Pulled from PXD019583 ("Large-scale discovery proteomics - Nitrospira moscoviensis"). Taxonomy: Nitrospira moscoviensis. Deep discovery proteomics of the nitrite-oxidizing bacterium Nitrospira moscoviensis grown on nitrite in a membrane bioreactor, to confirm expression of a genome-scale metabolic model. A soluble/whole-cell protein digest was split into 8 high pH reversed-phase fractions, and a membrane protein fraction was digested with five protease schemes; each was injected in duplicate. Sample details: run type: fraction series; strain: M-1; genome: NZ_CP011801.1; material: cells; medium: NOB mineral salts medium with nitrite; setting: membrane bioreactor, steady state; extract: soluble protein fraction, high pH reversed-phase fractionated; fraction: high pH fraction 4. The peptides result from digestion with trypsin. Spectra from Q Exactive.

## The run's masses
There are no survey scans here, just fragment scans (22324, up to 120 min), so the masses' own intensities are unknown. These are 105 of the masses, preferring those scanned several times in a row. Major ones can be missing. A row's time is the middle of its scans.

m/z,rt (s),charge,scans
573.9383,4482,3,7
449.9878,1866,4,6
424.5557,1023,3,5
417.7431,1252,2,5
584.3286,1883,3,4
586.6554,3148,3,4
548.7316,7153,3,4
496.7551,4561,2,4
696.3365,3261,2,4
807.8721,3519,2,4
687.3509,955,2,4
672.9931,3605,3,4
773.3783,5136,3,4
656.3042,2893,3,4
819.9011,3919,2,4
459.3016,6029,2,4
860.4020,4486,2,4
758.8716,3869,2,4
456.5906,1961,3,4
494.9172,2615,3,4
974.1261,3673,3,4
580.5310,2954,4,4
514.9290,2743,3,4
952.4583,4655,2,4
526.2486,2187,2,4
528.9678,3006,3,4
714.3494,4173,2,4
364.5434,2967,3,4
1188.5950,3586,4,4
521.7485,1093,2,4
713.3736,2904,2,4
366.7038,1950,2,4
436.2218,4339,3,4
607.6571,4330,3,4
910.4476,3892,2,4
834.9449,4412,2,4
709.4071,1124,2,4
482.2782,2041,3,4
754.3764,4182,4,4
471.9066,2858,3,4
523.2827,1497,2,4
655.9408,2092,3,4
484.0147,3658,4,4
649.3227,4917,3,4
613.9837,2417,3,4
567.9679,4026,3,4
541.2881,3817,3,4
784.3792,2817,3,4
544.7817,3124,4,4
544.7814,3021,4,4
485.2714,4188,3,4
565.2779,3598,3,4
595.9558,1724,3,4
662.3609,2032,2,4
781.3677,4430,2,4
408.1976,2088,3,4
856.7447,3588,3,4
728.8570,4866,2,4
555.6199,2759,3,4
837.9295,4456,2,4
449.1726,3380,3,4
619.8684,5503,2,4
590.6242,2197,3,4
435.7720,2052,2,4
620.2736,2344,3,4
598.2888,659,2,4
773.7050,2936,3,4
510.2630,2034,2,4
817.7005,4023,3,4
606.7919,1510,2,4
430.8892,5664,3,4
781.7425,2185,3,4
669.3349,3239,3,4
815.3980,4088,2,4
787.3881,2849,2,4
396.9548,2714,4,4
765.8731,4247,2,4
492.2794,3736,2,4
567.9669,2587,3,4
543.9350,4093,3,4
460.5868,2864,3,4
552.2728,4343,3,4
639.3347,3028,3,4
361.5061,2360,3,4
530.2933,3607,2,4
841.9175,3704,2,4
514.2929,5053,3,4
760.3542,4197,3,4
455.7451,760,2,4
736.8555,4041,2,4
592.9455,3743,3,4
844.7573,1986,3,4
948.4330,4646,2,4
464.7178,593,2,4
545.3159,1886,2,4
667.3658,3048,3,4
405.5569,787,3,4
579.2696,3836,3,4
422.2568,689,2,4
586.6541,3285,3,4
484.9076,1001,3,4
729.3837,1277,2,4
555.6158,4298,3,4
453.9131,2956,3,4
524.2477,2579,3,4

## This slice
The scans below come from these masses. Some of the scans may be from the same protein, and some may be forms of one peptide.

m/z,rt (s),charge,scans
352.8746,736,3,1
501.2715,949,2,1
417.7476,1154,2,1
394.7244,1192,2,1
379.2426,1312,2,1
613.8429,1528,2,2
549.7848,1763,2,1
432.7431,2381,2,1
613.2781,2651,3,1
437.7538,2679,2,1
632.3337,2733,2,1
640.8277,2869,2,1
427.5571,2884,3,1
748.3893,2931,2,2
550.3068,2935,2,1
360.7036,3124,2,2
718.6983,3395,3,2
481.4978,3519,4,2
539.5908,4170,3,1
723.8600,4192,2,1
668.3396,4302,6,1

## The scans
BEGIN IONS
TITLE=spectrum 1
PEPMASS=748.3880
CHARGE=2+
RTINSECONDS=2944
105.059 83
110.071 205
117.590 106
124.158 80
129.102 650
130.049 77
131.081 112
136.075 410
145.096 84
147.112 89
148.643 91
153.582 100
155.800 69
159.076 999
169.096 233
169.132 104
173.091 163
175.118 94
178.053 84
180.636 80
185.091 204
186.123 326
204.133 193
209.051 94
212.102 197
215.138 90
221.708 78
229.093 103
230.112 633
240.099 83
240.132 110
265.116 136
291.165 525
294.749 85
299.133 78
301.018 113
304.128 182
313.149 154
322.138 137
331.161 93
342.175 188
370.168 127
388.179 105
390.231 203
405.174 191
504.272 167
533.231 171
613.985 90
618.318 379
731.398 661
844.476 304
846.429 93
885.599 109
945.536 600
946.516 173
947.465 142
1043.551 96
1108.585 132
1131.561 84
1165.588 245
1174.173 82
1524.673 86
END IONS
Proposed sequence: TGATGYTIINNVSGK
Estimated confidence: 99%
Ions assigned:
- 147.11: y1 +K
- 204.13: y2 +G
- 291.17: y3 +S
- 390.23: y4 +V
- 504.27: y5 +N
- 618.32: y6 +N
- 731.40: y7 +I
- 844.48: y8 +I
- 945.54: y9 +T
- 1108.59: y10 +Y
- 159.08: b2 +TG
- 230.11: b3 +A
- 331.16: b4 +T
- 388.18: b5 +G
- 129.10: y1-H2O
- 186.12: y2-H2O
- 212.10: b3-H2O
- 313.15: b4-H2O
- 370.17: b5-H2O
- 533.23: b6-H2O
- 131.08: a2
- 145.10: int. AT-CO
- 173.09: int. AT
- 215.14: int. TI
- 229.09: int. NN
- 265.12: int. YT
- 304.13: int. TGY-H2O
- 322.14: int. TGY
- 342.18: int. INN
- 136.08: immonium Y

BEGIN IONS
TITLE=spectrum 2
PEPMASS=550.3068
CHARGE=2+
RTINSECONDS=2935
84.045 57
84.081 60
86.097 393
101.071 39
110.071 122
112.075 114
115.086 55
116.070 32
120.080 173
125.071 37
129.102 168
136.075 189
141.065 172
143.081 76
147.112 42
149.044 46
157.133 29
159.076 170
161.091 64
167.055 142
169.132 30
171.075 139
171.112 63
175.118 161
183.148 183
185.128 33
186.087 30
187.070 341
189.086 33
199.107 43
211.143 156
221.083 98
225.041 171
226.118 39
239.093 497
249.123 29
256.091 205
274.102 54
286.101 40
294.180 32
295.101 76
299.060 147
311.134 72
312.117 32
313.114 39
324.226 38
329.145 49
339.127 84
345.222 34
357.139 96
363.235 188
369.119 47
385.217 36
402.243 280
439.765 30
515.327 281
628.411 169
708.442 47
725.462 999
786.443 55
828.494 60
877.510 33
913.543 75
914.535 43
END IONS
Proposed sequence: ADSTPLLGGIR
Estimated confidence: 99%
Ions assigned:
- 175.12: y1 +R
- 345.22: y3 +GI
- 402.24: y4 +G
- 515.33: y5 +L
- 628.41: y6 +L
- 725.46: y7 +P
- 363.24: y7^2
- 913.54: y9 +ST
- 187.07: b2 +AD
- 274.10: b3 +S
- 385.22: y4-NH3
- 708.44: y7-NH3
- 256.09: b3-H2O
- 357.14: b4-H2O
- 159.08: a2
- 161.09: int. ST-CO
- 171.08: int. ST-H2O
- 171.11: int. LG
- 183.15: int. PL-CO
- 189.09: int. ST
- 199.11: int. TP
- 211.14: int. PL
- 324.23: int. PLL
- 86.10: immonium L/I

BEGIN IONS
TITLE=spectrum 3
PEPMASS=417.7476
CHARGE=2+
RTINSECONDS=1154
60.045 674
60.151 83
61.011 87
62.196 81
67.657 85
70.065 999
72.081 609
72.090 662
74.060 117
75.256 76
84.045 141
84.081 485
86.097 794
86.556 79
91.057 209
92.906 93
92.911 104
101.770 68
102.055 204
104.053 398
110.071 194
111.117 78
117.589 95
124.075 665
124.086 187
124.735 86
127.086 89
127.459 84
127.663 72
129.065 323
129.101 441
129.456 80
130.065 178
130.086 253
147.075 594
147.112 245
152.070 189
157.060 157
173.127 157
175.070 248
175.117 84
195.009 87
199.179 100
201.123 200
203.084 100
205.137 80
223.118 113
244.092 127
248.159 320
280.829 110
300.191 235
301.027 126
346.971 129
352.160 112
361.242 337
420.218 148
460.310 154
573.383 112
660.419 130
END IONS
Proposed sequence: SSSLVLTK
Estimated confidence: 99%
Ions assigned:
- 147.11: y1 +K
- 248.16: y2 +T
- 361.24: y3 +L
- 460.31: y4 +V
- 660.42: y6 +SL
- 175.07: b2 +SS
- 129.10: y1-H2O
- 130.09: y1-NH3
- 157.06: b2-H2O
- 244.09: b3-H2O
- 60.05: a1
- 147.08: a2
- 300.19: int. SLV
- 72.08: immonium V
- 74.06: immonium T
- 84.08: immonium K-NH3
- 86.10: immonium L/I

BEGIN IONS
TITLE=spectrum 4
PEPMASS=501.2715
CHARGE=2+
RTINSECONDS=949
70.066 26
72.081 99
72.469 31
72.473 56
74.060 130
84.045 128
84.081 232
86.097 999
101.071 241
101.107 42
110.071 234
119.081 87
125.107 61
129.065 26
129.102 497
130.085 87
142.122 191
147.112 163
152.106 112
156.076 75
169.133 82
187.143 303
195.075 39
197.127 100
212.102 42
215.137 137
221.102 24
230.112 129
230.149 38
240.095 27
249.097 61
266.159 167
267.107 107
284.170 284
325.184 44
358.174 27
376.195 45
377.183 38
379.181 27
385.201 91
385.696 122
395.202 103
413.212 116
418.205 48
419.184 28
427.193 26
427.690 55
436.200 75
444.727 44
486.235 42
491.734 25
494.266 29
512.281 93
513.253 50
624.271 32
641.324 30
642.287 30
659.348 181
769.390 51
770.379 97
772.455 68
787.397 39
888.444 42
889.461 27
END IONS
Proposed sequence: LTQFVEHK
Estimated confidence: 99%
Ions assigned:
- 147.11: y1 +K
- 284.17: y2 +H
- 413.21: y3 +E
- 512.28: y4 +V
- 659.35: y5 +F
- 787.40: y6 +Q
- 888.44: y7 +T
- 444.73: y7^2
- 215.14: b2 +LT
- 129.10: y1-H2O
- 130.09: y1-NH3
- 266.16: y2-H2O
- 395.20: y3-H2O
- 494.27: y4-H2O
- 769.39: y6-H2O
- 770.38: y6-NH3
- 385.20: y6-H2O^2
- 385.70: y6-NH3^2
- 197.13: b2-H2O
- 325.18: b3-H2O
- 187.14: a2
- 212.10: int. TQ-H2O
- 230.11: int. TQ
- 249.10: int. EH-H2O
- 267.11: int. EH
- 72.08: immonium V
- 74.06: immonium T
- 84.05: immonium E-H2O
- 84.08: immonium K-NH3
- 86.10: immonium L/I
- 101.07: immonium Q
- 101.11: immonium K
- 110.07: immonium H

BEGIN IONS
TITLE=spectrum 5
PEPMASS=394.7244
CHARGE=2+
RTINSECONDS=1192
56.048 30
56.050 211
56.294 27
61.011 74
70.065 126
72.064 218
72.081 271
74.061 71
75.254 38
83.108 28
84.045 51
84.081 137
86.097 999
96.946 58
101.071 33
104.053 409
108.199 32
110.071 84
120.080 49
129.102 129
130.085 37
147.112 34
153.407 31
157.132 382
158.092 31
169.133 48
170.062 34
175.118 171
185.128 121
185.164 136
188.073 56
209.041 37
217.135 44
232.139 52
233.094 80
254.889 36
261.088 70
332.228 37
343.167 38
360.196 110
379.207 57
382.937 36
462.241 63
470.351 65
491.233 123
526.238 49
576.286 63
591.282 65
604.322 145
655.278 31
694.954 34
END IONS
Proposed sequence: IALMQGR
Estimated confidence: 85%
Other contenders: AIIMGQR (15%)
Different peptides fit this precursor.
Ions assigned, taking the likeliest candidate:
- 175.12: y1 +R
- 232.14: y2 +G
- 360.20: y3 +Q
- 491.23: y4 +M
- 604.32: y5 +L
- 185.13: b2 +IA
- 158.09: y1-NH3
- 343.17: y3-NH3
- 157.13: a2
- 84.05: immonium Q-NH3
- 86.10: immonium L/I
- 101.07: immonium Q
- 104.05: immonium M

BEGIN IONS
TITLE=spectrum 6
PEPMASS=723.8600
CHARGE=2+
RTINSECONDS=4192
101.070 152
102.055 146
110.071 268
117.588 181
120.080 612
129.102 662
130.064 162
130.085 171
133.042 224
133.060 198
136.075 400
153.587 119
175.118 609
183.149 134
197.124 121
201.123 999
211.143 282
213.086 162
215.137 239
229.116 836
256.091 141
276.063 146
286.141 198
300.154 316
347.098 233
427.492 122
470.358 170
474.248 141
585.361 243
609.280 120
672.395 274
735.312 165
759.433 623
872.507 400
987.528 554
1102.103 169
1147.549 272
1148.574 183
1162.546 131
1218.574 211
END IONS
Proposed sequence: DLAC(cam)DLSSPITVR
Estimated confidence: 99%
Ions assigned:
- 175.12: y1 +R
- 585.36: y5
- 672.40: y6 +S
- 759.43: y7 +S
- 872.51: y8 +L
- 987.53: y9 +D
- 1147.55: y10 +C(cam)
- 229.12: b2 +DL
- 300.15: b3 +A
- 201.12: a2
- 183.15: int. PI-CO
- 211.14: int. PI
- 215.14: int. IT
- 276.06: int. C(cam)D
- 347.10: int. AC(cam)D
- 133.04: immonium C(cam)

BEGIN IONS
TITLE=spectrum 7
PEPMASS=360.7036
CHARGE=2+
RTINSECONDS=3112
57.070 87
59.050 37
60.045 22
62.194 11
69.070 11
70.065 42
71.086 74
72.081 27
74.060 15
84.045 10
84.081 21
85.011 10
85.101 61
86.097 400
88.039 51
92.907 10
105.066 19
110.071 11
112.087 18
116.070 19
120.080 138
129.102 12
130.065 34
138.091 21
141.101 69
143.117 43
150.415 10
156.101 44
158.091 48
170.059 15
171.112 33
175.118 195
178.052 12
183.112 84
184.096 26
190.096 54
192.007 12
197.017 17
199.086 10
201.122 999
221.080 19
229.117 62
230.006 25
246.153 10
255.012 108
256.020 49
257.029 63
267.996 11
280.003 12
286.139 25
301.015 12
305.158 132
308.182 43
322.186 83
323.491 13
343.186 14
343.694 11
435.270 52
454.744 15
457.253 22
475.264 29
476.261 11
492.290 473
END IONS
Proposed sequence: none found

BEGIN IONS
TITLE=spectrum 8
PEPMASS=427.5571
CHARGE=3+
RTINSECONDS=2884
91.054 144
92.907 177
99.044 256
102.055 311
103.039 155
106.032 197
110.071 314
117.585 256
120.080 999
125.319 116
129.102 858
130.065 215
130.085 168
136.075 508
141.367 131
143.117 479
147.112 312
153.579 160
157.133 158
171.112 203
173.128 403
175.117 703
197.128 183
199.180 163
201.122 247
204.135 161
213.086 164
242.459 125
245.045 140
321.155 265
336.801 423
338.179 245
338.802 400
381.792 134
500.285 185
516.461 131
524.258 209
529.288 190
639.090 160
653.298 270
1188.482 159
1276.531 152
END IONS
Proposed sequence: GLKETVEWYR
Estimated confidence: 99%
Ions assigned:
- 175.12: y1 +R
- 338.18: y2 +Y
- 524.26: y3 +W
- 653.30: y4 +E
- 171.11: b2 +GL
- 529.29: b5 +KET
- 321.16: y2-NH3
- 143.12: a2
- 102.06: immonium E
- 136.08: immonium Y

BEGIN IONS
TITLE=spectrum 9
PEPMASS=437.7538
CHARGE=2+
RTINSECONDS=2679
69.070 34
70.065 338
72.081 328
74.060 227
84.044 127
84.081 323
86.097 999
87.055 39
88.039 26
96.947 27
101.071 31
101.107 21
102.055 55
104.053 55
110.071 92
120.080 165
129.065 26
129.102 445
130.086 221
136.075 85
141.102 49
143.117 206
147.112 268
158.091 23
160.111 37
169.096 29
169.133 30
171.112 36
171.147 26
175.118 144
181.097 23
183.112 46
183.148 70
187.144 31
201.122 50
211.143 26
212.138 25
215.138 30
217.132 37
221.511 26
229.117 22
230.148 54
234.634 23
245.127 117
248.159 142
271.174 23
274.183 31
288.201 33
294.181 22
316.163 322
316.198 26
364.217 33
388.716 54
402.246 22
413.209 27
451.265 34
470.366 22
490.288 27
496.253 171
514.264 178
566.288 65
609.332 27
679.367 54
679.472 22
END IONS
Proposed sequence: no reliable match

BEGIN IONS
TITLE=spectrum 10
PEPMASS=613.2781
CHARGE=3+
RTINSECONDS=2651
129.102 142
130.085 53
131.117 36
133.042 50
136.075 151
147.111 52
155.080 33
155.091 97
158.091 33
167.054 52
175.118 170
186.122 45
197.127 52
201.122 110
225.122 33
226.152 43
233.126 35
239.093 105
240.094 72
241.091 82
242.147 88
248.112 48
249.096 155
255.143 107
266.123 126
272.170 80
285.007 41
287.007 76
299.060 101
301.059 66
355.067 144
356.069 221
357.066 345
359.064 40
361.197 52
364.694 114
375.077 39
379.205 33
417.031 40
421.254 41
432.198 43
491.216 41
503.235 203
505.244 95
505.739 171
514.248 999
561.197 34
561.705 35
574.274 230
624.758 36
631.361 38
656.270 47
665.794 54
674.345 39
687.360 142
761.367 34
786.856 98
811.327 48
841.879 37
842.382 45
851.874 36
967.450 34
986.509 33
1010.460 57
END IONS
Proposed sequence: HQLEGMDPSDRYFSR
Estimated confidence: 90%
Ions assigned:
- 175.12: y1 +R
- 364.69: y5^2
- 514.25: y8^2 +PSD
- 665.79: y11^2 +GMD
- 786.86: y13^2 +LE
- 266.12: b2 +HQ
- 379.21: b3 +L
- 158.09: y1-NH3
- 1010.46: y8-NH3
- 505.24: y8-H2O^2
- 505.74: y8-NH3^2
- 841.88: y14-H2O^2
- 248.11: b2-H2O
- 249.10: b2-NH3
- 361.20: b3-H2O
- 242.15: int. QL
- 136.08: immonium Y
- 842.38: y14-H2O^2 13C

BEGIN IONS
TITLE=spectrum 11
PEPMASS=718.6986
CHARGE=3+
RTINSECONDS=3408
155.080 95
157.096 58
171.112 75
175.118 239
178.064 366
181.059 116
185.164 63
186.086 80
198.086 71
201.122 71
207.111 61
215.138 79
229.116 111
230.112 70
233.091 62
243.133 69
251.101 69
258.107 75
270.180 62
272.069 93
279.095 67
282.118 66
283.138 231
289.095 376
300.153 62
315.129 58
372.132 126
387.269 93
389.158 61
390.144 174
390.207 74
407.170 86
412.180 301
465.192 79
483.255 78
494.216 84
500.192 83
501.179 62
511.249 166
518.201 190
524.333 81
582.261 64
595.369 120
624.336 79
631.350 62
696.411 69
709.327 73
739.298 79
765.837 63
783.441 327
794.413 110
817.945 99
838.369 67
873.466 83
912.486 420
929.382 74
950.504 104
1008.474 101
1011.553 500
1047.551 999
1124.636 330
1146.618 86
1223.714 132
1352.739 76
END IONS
Proposed sequence: VGIEAQESGHVPGVYQLSQR
Estimated confidence: 90%
Ions assigned:
- 175.12: y1 +R
- 390.21: y3 +SQ
- 631.35: y5 +QL
- 794.41: y6 +Y
- 950.50: y8 +GV
- 1047.55: y9 +P
- 1146.62: y10 +V
- 157.10: b2 +VG
- 270.18: b3 +I
- 1008.47: b10
- 282.12: int. SGH
- 300.15: int. GIE

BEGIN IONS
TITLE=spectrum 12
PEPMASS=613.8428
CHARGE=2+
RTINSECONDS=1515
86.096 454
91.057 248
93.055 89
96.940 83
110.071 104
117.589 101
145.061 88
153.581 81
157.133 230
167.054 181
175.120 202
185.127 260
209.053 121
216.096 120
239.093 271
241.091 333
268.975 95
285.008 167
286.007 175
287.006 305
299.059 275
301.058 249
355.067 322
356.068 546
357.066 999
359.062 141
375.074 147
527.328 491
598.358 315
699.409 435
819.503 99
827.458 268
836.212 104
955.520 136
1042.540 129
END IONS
Proposed sequence: LASGAQTAPIAAR
Estimated confidence: 99%
Ions assigned:
- 175.12: y1 +R
- 527.33: y5
- 598.36: y6 +A
- 699.41: y7 +T
- 827.46: y8 +Q
- 955.52: y10 +GA
- 1042.54: y11 +S
- 185.13: b2 +LA
- 157.13: a2
- 216.10: int. ASG
- 86.10: immonium L/I

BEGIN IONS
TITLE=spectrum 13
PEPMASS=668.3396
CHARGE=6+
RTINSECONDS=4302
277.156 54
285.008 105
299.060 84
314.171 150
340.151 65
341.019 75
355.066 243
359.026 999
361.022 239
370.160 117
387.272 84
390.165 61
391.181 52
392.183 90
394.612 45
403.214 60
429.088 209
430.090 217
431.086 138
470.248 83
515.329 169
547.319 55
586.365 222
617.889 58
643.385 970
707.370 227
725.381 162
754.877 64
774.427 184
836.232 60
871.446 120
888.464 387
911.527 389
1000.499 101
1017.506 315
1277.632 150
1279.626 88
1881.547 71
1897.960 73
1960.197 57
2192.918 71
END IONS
Proposed sequence: unassigned

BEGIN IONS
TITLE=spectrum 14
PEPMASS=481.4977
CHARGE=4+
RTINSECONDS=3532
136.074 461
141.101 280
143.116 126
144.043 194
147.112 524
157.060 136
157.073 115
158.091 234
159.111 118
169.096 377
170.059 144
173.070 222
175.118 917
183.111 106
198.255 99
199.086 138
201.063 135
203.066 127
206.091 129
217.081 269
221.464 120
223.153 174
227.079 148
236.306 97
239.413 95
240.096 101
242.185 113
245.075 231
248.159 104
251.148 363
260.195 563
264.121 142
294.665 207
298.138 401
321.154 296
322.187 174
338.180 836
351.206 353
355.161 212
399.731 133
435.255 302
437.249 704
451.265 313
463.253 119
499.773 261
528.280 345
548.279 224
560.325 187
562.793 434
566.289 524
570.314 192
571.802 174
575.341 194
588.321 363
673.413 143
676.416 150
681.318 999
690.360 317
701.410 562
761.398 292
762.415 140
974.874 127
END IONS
Proposed sequence: no peptide assigned

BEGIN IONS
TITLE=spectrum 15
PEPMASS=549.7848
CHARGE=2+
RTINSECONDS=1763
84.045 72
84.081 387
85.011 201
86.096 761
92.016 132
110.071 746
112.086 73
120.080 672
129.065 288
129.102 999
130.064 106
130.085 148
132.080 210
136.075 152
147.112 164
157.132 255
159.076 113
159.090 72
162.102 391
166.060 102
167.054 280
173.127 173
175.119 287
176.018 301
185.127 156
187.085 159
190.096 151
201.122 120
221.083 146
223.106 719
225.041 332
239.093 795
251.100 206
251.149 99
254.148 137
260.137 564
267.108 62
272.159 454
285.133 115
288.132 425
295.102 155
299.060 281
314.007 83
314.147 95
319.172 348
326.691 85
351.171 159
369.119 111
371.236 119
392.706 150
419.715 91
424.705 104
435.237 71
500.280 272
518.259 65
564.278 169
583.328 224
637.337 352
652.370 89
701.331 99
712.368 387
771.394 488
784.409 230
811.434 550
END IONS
Proposed sequence: TWVEGHLTR
Estimated confidence: 99%
Ions assigned:
- 175.12: y1 +R
- 583.33: y5
- 712.37: y6 +E
- 811.43: y7 +V
- 288.13: b2 +TW
- 371.24: y3-H2O
- 260.14: a2
- 84.05: immonium E-H2O
- 86.10: immonium L/I
- 110.07: immonium H
- 112.09: immonium R-NH3
- 159.09: immonium W

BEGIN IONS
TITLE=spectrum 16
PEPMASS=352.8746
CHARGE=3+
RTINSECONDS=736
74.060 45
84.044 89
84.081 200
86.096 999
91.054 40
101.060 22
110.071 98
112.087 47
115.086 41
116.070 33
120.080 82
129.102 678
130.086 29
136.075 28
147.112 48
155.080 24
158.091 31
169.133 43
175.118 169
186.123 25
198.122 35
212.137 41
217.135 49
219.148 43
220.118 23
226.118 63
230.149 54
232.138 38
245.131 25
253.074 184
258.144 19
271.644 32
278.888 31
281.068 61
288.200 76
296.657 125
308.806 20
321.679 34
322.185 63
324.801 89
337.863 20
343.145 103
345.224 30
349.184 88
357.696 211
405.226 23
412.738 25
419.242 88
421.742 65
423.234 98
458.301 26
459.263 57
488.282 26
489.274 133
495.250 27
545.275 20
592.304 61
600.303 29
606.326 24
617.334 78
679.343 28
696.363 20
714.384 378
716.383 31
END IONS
Proposed sequence: LTKPQGSLGR
Estimated confidence: 99%
Ions assigned:
- 175.12: y1 +R
- 232.14: y2 +G
- 345.22: y3 +L
- 489.27: y5 +GS
- 617.33: y6 +Q
- 714.38: y7 +P
- 357.70: y7^2
- 421.74: y8^2 +K
- 158.09: y1-NH3
- 600.30: y6-NH3
- 349.18: y7-NH3^2
- 412.74: y8-H2O^2
- 198.12: int. PQ-CO
- 212.14: int. TK-H2O
- 226.12: int. PQ
- 230.15: int. TK
- 258.14: int. GSL
- 74.06: immonium T
- 84.04: immonium Q-NH3
- 84.08: immonium K-NH3
- 86.10: immonium L/I
- 112.09: immonium R-NH3

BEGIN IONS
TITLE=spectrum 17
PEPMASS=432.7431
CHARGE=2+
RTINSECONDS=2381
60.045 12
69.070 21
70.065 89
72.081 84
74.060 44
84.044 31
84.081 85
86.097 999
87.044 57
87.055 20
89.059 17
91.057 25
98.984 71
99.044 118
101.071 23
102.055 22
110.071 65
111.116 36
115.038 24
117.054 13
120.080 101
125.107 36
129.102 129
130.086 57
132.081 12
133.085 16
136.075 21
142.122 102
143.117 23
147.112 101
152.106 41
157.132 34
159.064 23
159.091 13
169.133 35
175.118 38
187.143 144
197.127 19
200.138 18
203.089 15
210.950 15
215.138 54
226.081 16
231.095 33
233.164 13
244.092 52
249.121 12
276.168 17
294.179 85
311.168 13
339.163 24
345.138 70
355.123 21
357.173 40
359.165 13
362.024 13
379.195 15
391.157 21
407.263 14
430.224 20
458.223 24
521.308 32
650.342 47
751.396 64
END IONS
Proposed sequence: LTFENIK
Estimated confidence: 85%
Other contenders: other (15%)
Ions assigned:
- 147.11: y1 +K
- 650.34: y5
- 751.40: y6 +T
- 215.14: b2 +LT
- 129.10: y1-H2O
- 130.09: y1-NH3
- 197.13: b2-H2O
- 187.14: a2
- 226.08: int. EN-H2O
- 244.09: int. EN
- 74.06: immonium T
- 84.04: immonium E-H2O
- 84.08: immonium K-NH3
- 86.10: immonium L/I
- 87.06: immonium N
- 102.06: immonium E
- 120.08: immonium F

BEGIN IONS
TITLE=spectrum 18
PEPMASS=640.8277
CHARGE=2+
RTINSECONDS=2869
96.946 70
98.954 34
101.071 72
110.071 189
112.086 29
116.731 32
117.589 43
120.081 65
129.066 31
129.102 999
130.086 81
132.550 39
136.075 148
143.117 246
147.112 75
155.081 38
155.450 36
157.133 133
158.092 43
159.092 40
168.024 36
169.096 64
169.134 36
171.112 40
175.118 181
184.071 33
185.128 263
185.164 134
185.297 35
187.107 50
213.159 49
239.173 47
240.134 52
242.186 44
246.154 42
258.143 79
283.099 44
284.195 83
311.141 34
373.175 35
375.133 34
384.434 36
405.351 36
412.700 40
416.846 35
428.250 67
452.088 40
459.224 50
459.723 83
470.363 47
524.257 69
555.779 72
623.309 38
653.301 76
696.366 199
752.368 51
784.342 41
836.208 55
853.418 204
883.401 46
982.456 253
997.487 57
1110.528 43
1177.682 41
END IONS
Same neutral mass as scan 8, in a different charge state and at about the same time. Shared peaks include that scan's b2, y1, y3 and y4.
Proposed sequence: GLKETVEWYR
Estimated confidence: 90%
Ions assigned:
- 175.12: y1 +R
- 524.26: y3 +WY
- 653.30: y4 +E
- 752.37: y5 +V
- 853.42: y6 +T
- 982.46: y7 +E
- 555.78: y8^2 +K
- 171.11: b2 +GL
- 428.25: b4 +KE
- 158.09: y1-NH3
- 143.12: a2
- 112.09: immonium R-NH3
- 136.08: immonium Y
- 159.09: immonium W

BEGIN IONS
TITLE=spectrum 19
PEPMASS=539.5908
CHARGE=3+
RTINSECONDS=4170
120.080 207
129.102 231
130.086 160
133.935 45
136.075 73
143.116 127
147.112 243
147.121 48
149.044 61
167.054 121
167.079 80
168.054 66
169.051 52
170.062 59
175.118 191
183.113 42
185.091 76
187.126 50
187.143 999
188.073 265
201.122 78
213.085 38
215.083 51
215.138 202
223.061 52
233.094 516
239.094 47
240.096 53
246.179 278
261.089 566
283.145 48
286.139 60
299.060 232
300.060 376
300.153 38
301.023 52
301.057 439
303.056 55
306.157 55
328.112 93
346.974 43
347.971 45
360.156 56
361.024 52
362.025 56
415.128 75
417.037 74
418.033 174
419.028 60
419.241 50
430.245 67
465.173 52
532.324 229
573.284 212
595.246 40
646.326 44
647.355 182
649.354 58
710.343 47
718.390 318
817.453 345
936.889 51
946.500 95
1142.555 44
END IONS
Proposed sequence: TLEMGDLFHPDDVK
Estimated confidence: 90%
Ions assigned:
- 147.11: y1 +K
- 246.18: y2 +V
- 573.28: y5 +PDD
- 710.34: y6 +H
- 215.14: b2 +TL
- 129.10: y1-H2O
- 130.09: y1-NH3
- 187.14: a2
- 286.14: int. GDL
- 328.11: int. PDD
- 465.17: int. HPDD
- 120.08: immonium F

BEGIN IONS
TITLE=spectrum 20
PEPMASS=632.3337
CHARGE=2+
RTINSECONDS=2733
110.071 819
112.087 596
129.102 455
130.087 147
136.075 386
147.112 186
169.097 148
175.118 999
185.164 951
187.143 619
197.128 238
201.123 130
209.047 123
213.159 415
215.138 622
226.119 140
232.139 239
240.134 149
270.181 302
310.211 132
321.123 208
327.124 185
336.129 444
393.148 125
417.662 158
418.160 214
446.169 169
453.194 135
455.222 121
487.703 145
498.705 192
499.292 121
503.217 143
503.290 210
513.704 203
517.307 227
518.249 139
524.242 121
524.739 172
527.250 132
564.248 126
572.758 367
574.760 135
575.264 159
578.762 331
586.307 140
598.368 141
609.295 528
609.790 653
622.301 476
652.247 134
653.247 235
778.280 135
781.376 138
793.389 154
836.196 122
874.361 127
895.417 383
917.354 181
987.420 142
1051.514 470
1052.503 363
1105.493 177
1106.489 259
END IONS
Proposed sequence: IVGVNYDVTQR
Estimated confidence: 99%
Ions assigned:
- 175.12: y1 +R
- 503.29: y4 +VTQ
- 781.38: y6 +YD
- 895.42: y7 +N
- 1051.51: y9 +GV
- 213.16: b2 +IV
- 270.18: b3 +G
- 185.16: a2
- 112.09: immonium R-NH3
- 136.08: immonium Y

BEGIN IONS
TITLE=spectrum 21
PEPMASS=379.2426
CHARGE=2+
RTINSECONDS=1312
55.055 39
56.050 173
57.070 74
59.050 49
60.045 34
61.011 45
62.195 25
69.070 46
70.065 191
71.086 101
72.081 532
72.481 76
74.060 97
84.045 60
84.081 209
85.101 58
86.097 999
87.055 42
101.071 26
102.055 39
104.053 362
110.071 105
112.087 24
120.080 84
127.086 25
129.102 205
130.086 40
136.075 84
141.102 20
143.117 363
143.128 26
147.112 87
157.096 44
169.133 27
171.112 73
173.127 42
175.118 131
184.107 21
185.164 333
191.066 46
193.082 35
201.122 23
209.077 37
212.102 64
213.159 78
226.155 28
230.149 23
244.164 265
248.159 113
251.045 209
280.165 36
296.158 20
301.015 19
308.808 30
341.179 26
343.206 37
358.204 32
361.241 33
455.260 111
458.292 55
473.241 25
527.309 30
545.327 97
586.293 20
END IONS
Proposed sequence: VISPLTK
Estimated confidence: 99%
Ions assigned:
- 147.11: y1 +K
- 248.16: y2 +T
- 361.24: y3 +L
- 458.29: y4 +P
- 545.33: y5 +S
- 213.16: b2 +VI
- 129.10: y1-H2O
- 130.09: y1-NH3
- 230.15: y2-H2O
- 527.31: y5-H2O
- 185.16: a2
- 173.13: int. IS-CO
- 201.12: int. IS
- 60.05: immonium S
- 70.07: immonium P
- 72.08: immonium V
- 74.06: immonium T
- 84.08: immonium K-NH3
- 86.10: immonium L/I

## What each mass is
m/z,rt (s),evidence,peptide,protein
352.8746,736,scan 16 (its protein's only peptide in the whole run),LTKPQGSLGR,cobT (rests on one peptide)
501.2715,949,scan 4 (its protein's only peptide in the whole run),LTQFVEHK,Carrier domain-containing protein (A0A0K2GFZ8) (rests on one peptide)
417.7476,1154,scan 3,SSSLVLTK,Peptidase C14 caspase domain-containing protein (A0A0K2GGK9)
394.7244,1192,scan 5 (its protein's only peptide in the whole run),IALMQGR,Putative 4-hydroxyphenylpyruvate dioxygenase (A0A0K2G6B6) (rests on one peptide)
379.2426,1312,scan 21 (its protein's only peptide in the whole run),VISPLTK,pmtA (rests on one peptide)
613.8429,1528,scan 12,LASGAQTAPIAAR,Peptidase C14 caspase domain-containing protein (A0A0K2GGK9)
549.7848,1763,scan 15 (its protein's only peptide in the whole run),TWVEGHLTR,SGNH hydrolase-type esterase domain-containing protein (A0A0K2GBX5) (rests on one peptide)
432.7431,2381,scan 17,LTFENIK,Type III restriction protein res subunit (A0A0K2GBH7)
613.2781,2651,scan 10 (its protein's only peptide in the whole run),HQLEGMDPSDRYFSR,Uncharacterized protein (A0A0K2G7X3) (rests on one peptide)
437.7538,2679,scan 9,unlabelled,-
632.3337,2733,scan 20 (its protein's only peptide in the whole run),IVGVNYDVTQR,histidine kinase (A0A0K2GDP5) (rests on one peptide)
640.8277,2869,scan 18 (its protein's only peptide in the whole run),GLKETVEWYR,rmlB (rests on one peptide)
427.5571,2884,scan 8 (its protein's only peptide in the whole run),GLKETVEWYR,rmlB (rests on one peptide)
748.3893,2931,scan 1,TGATGYTIINNVSGK,glnB
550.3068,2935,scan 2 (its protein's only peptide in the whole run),ADSTPLLGGIR,Putative 3-oxoadipate enol-lactonase (A0A0K2GHL3) (rests on one peptide)
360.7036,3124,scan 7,unlabelled,-
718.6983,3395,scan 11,VGIEAQESGHVPGVYQLSQR,dop
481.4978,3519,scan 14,unlabelled,-
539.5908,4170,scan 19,TLEMGDLFHPDDVK,dop
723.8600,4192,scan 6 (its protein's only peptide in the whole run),DLAC(cam)DLSSPITVR,MoaD/ThiS family protein (A0A0K2GIE7) (rests on one peptide)
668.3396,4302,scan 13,unlabelled,-

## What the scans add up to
- Scans 3 and 12: 2 peptides of Peptidase C14 caspase domain-containing protein (NITMOv2_3684, A0A0K2GGK9). These scans cover residues 199-211 and 613-620 of its 630 residues.
- Scans 11 and 19: 2 peptides of Pup deamidase/depupylase (dop, A0A0K2G8D5). These scans cover residues 194-213 and 468-481 of its 506 residues.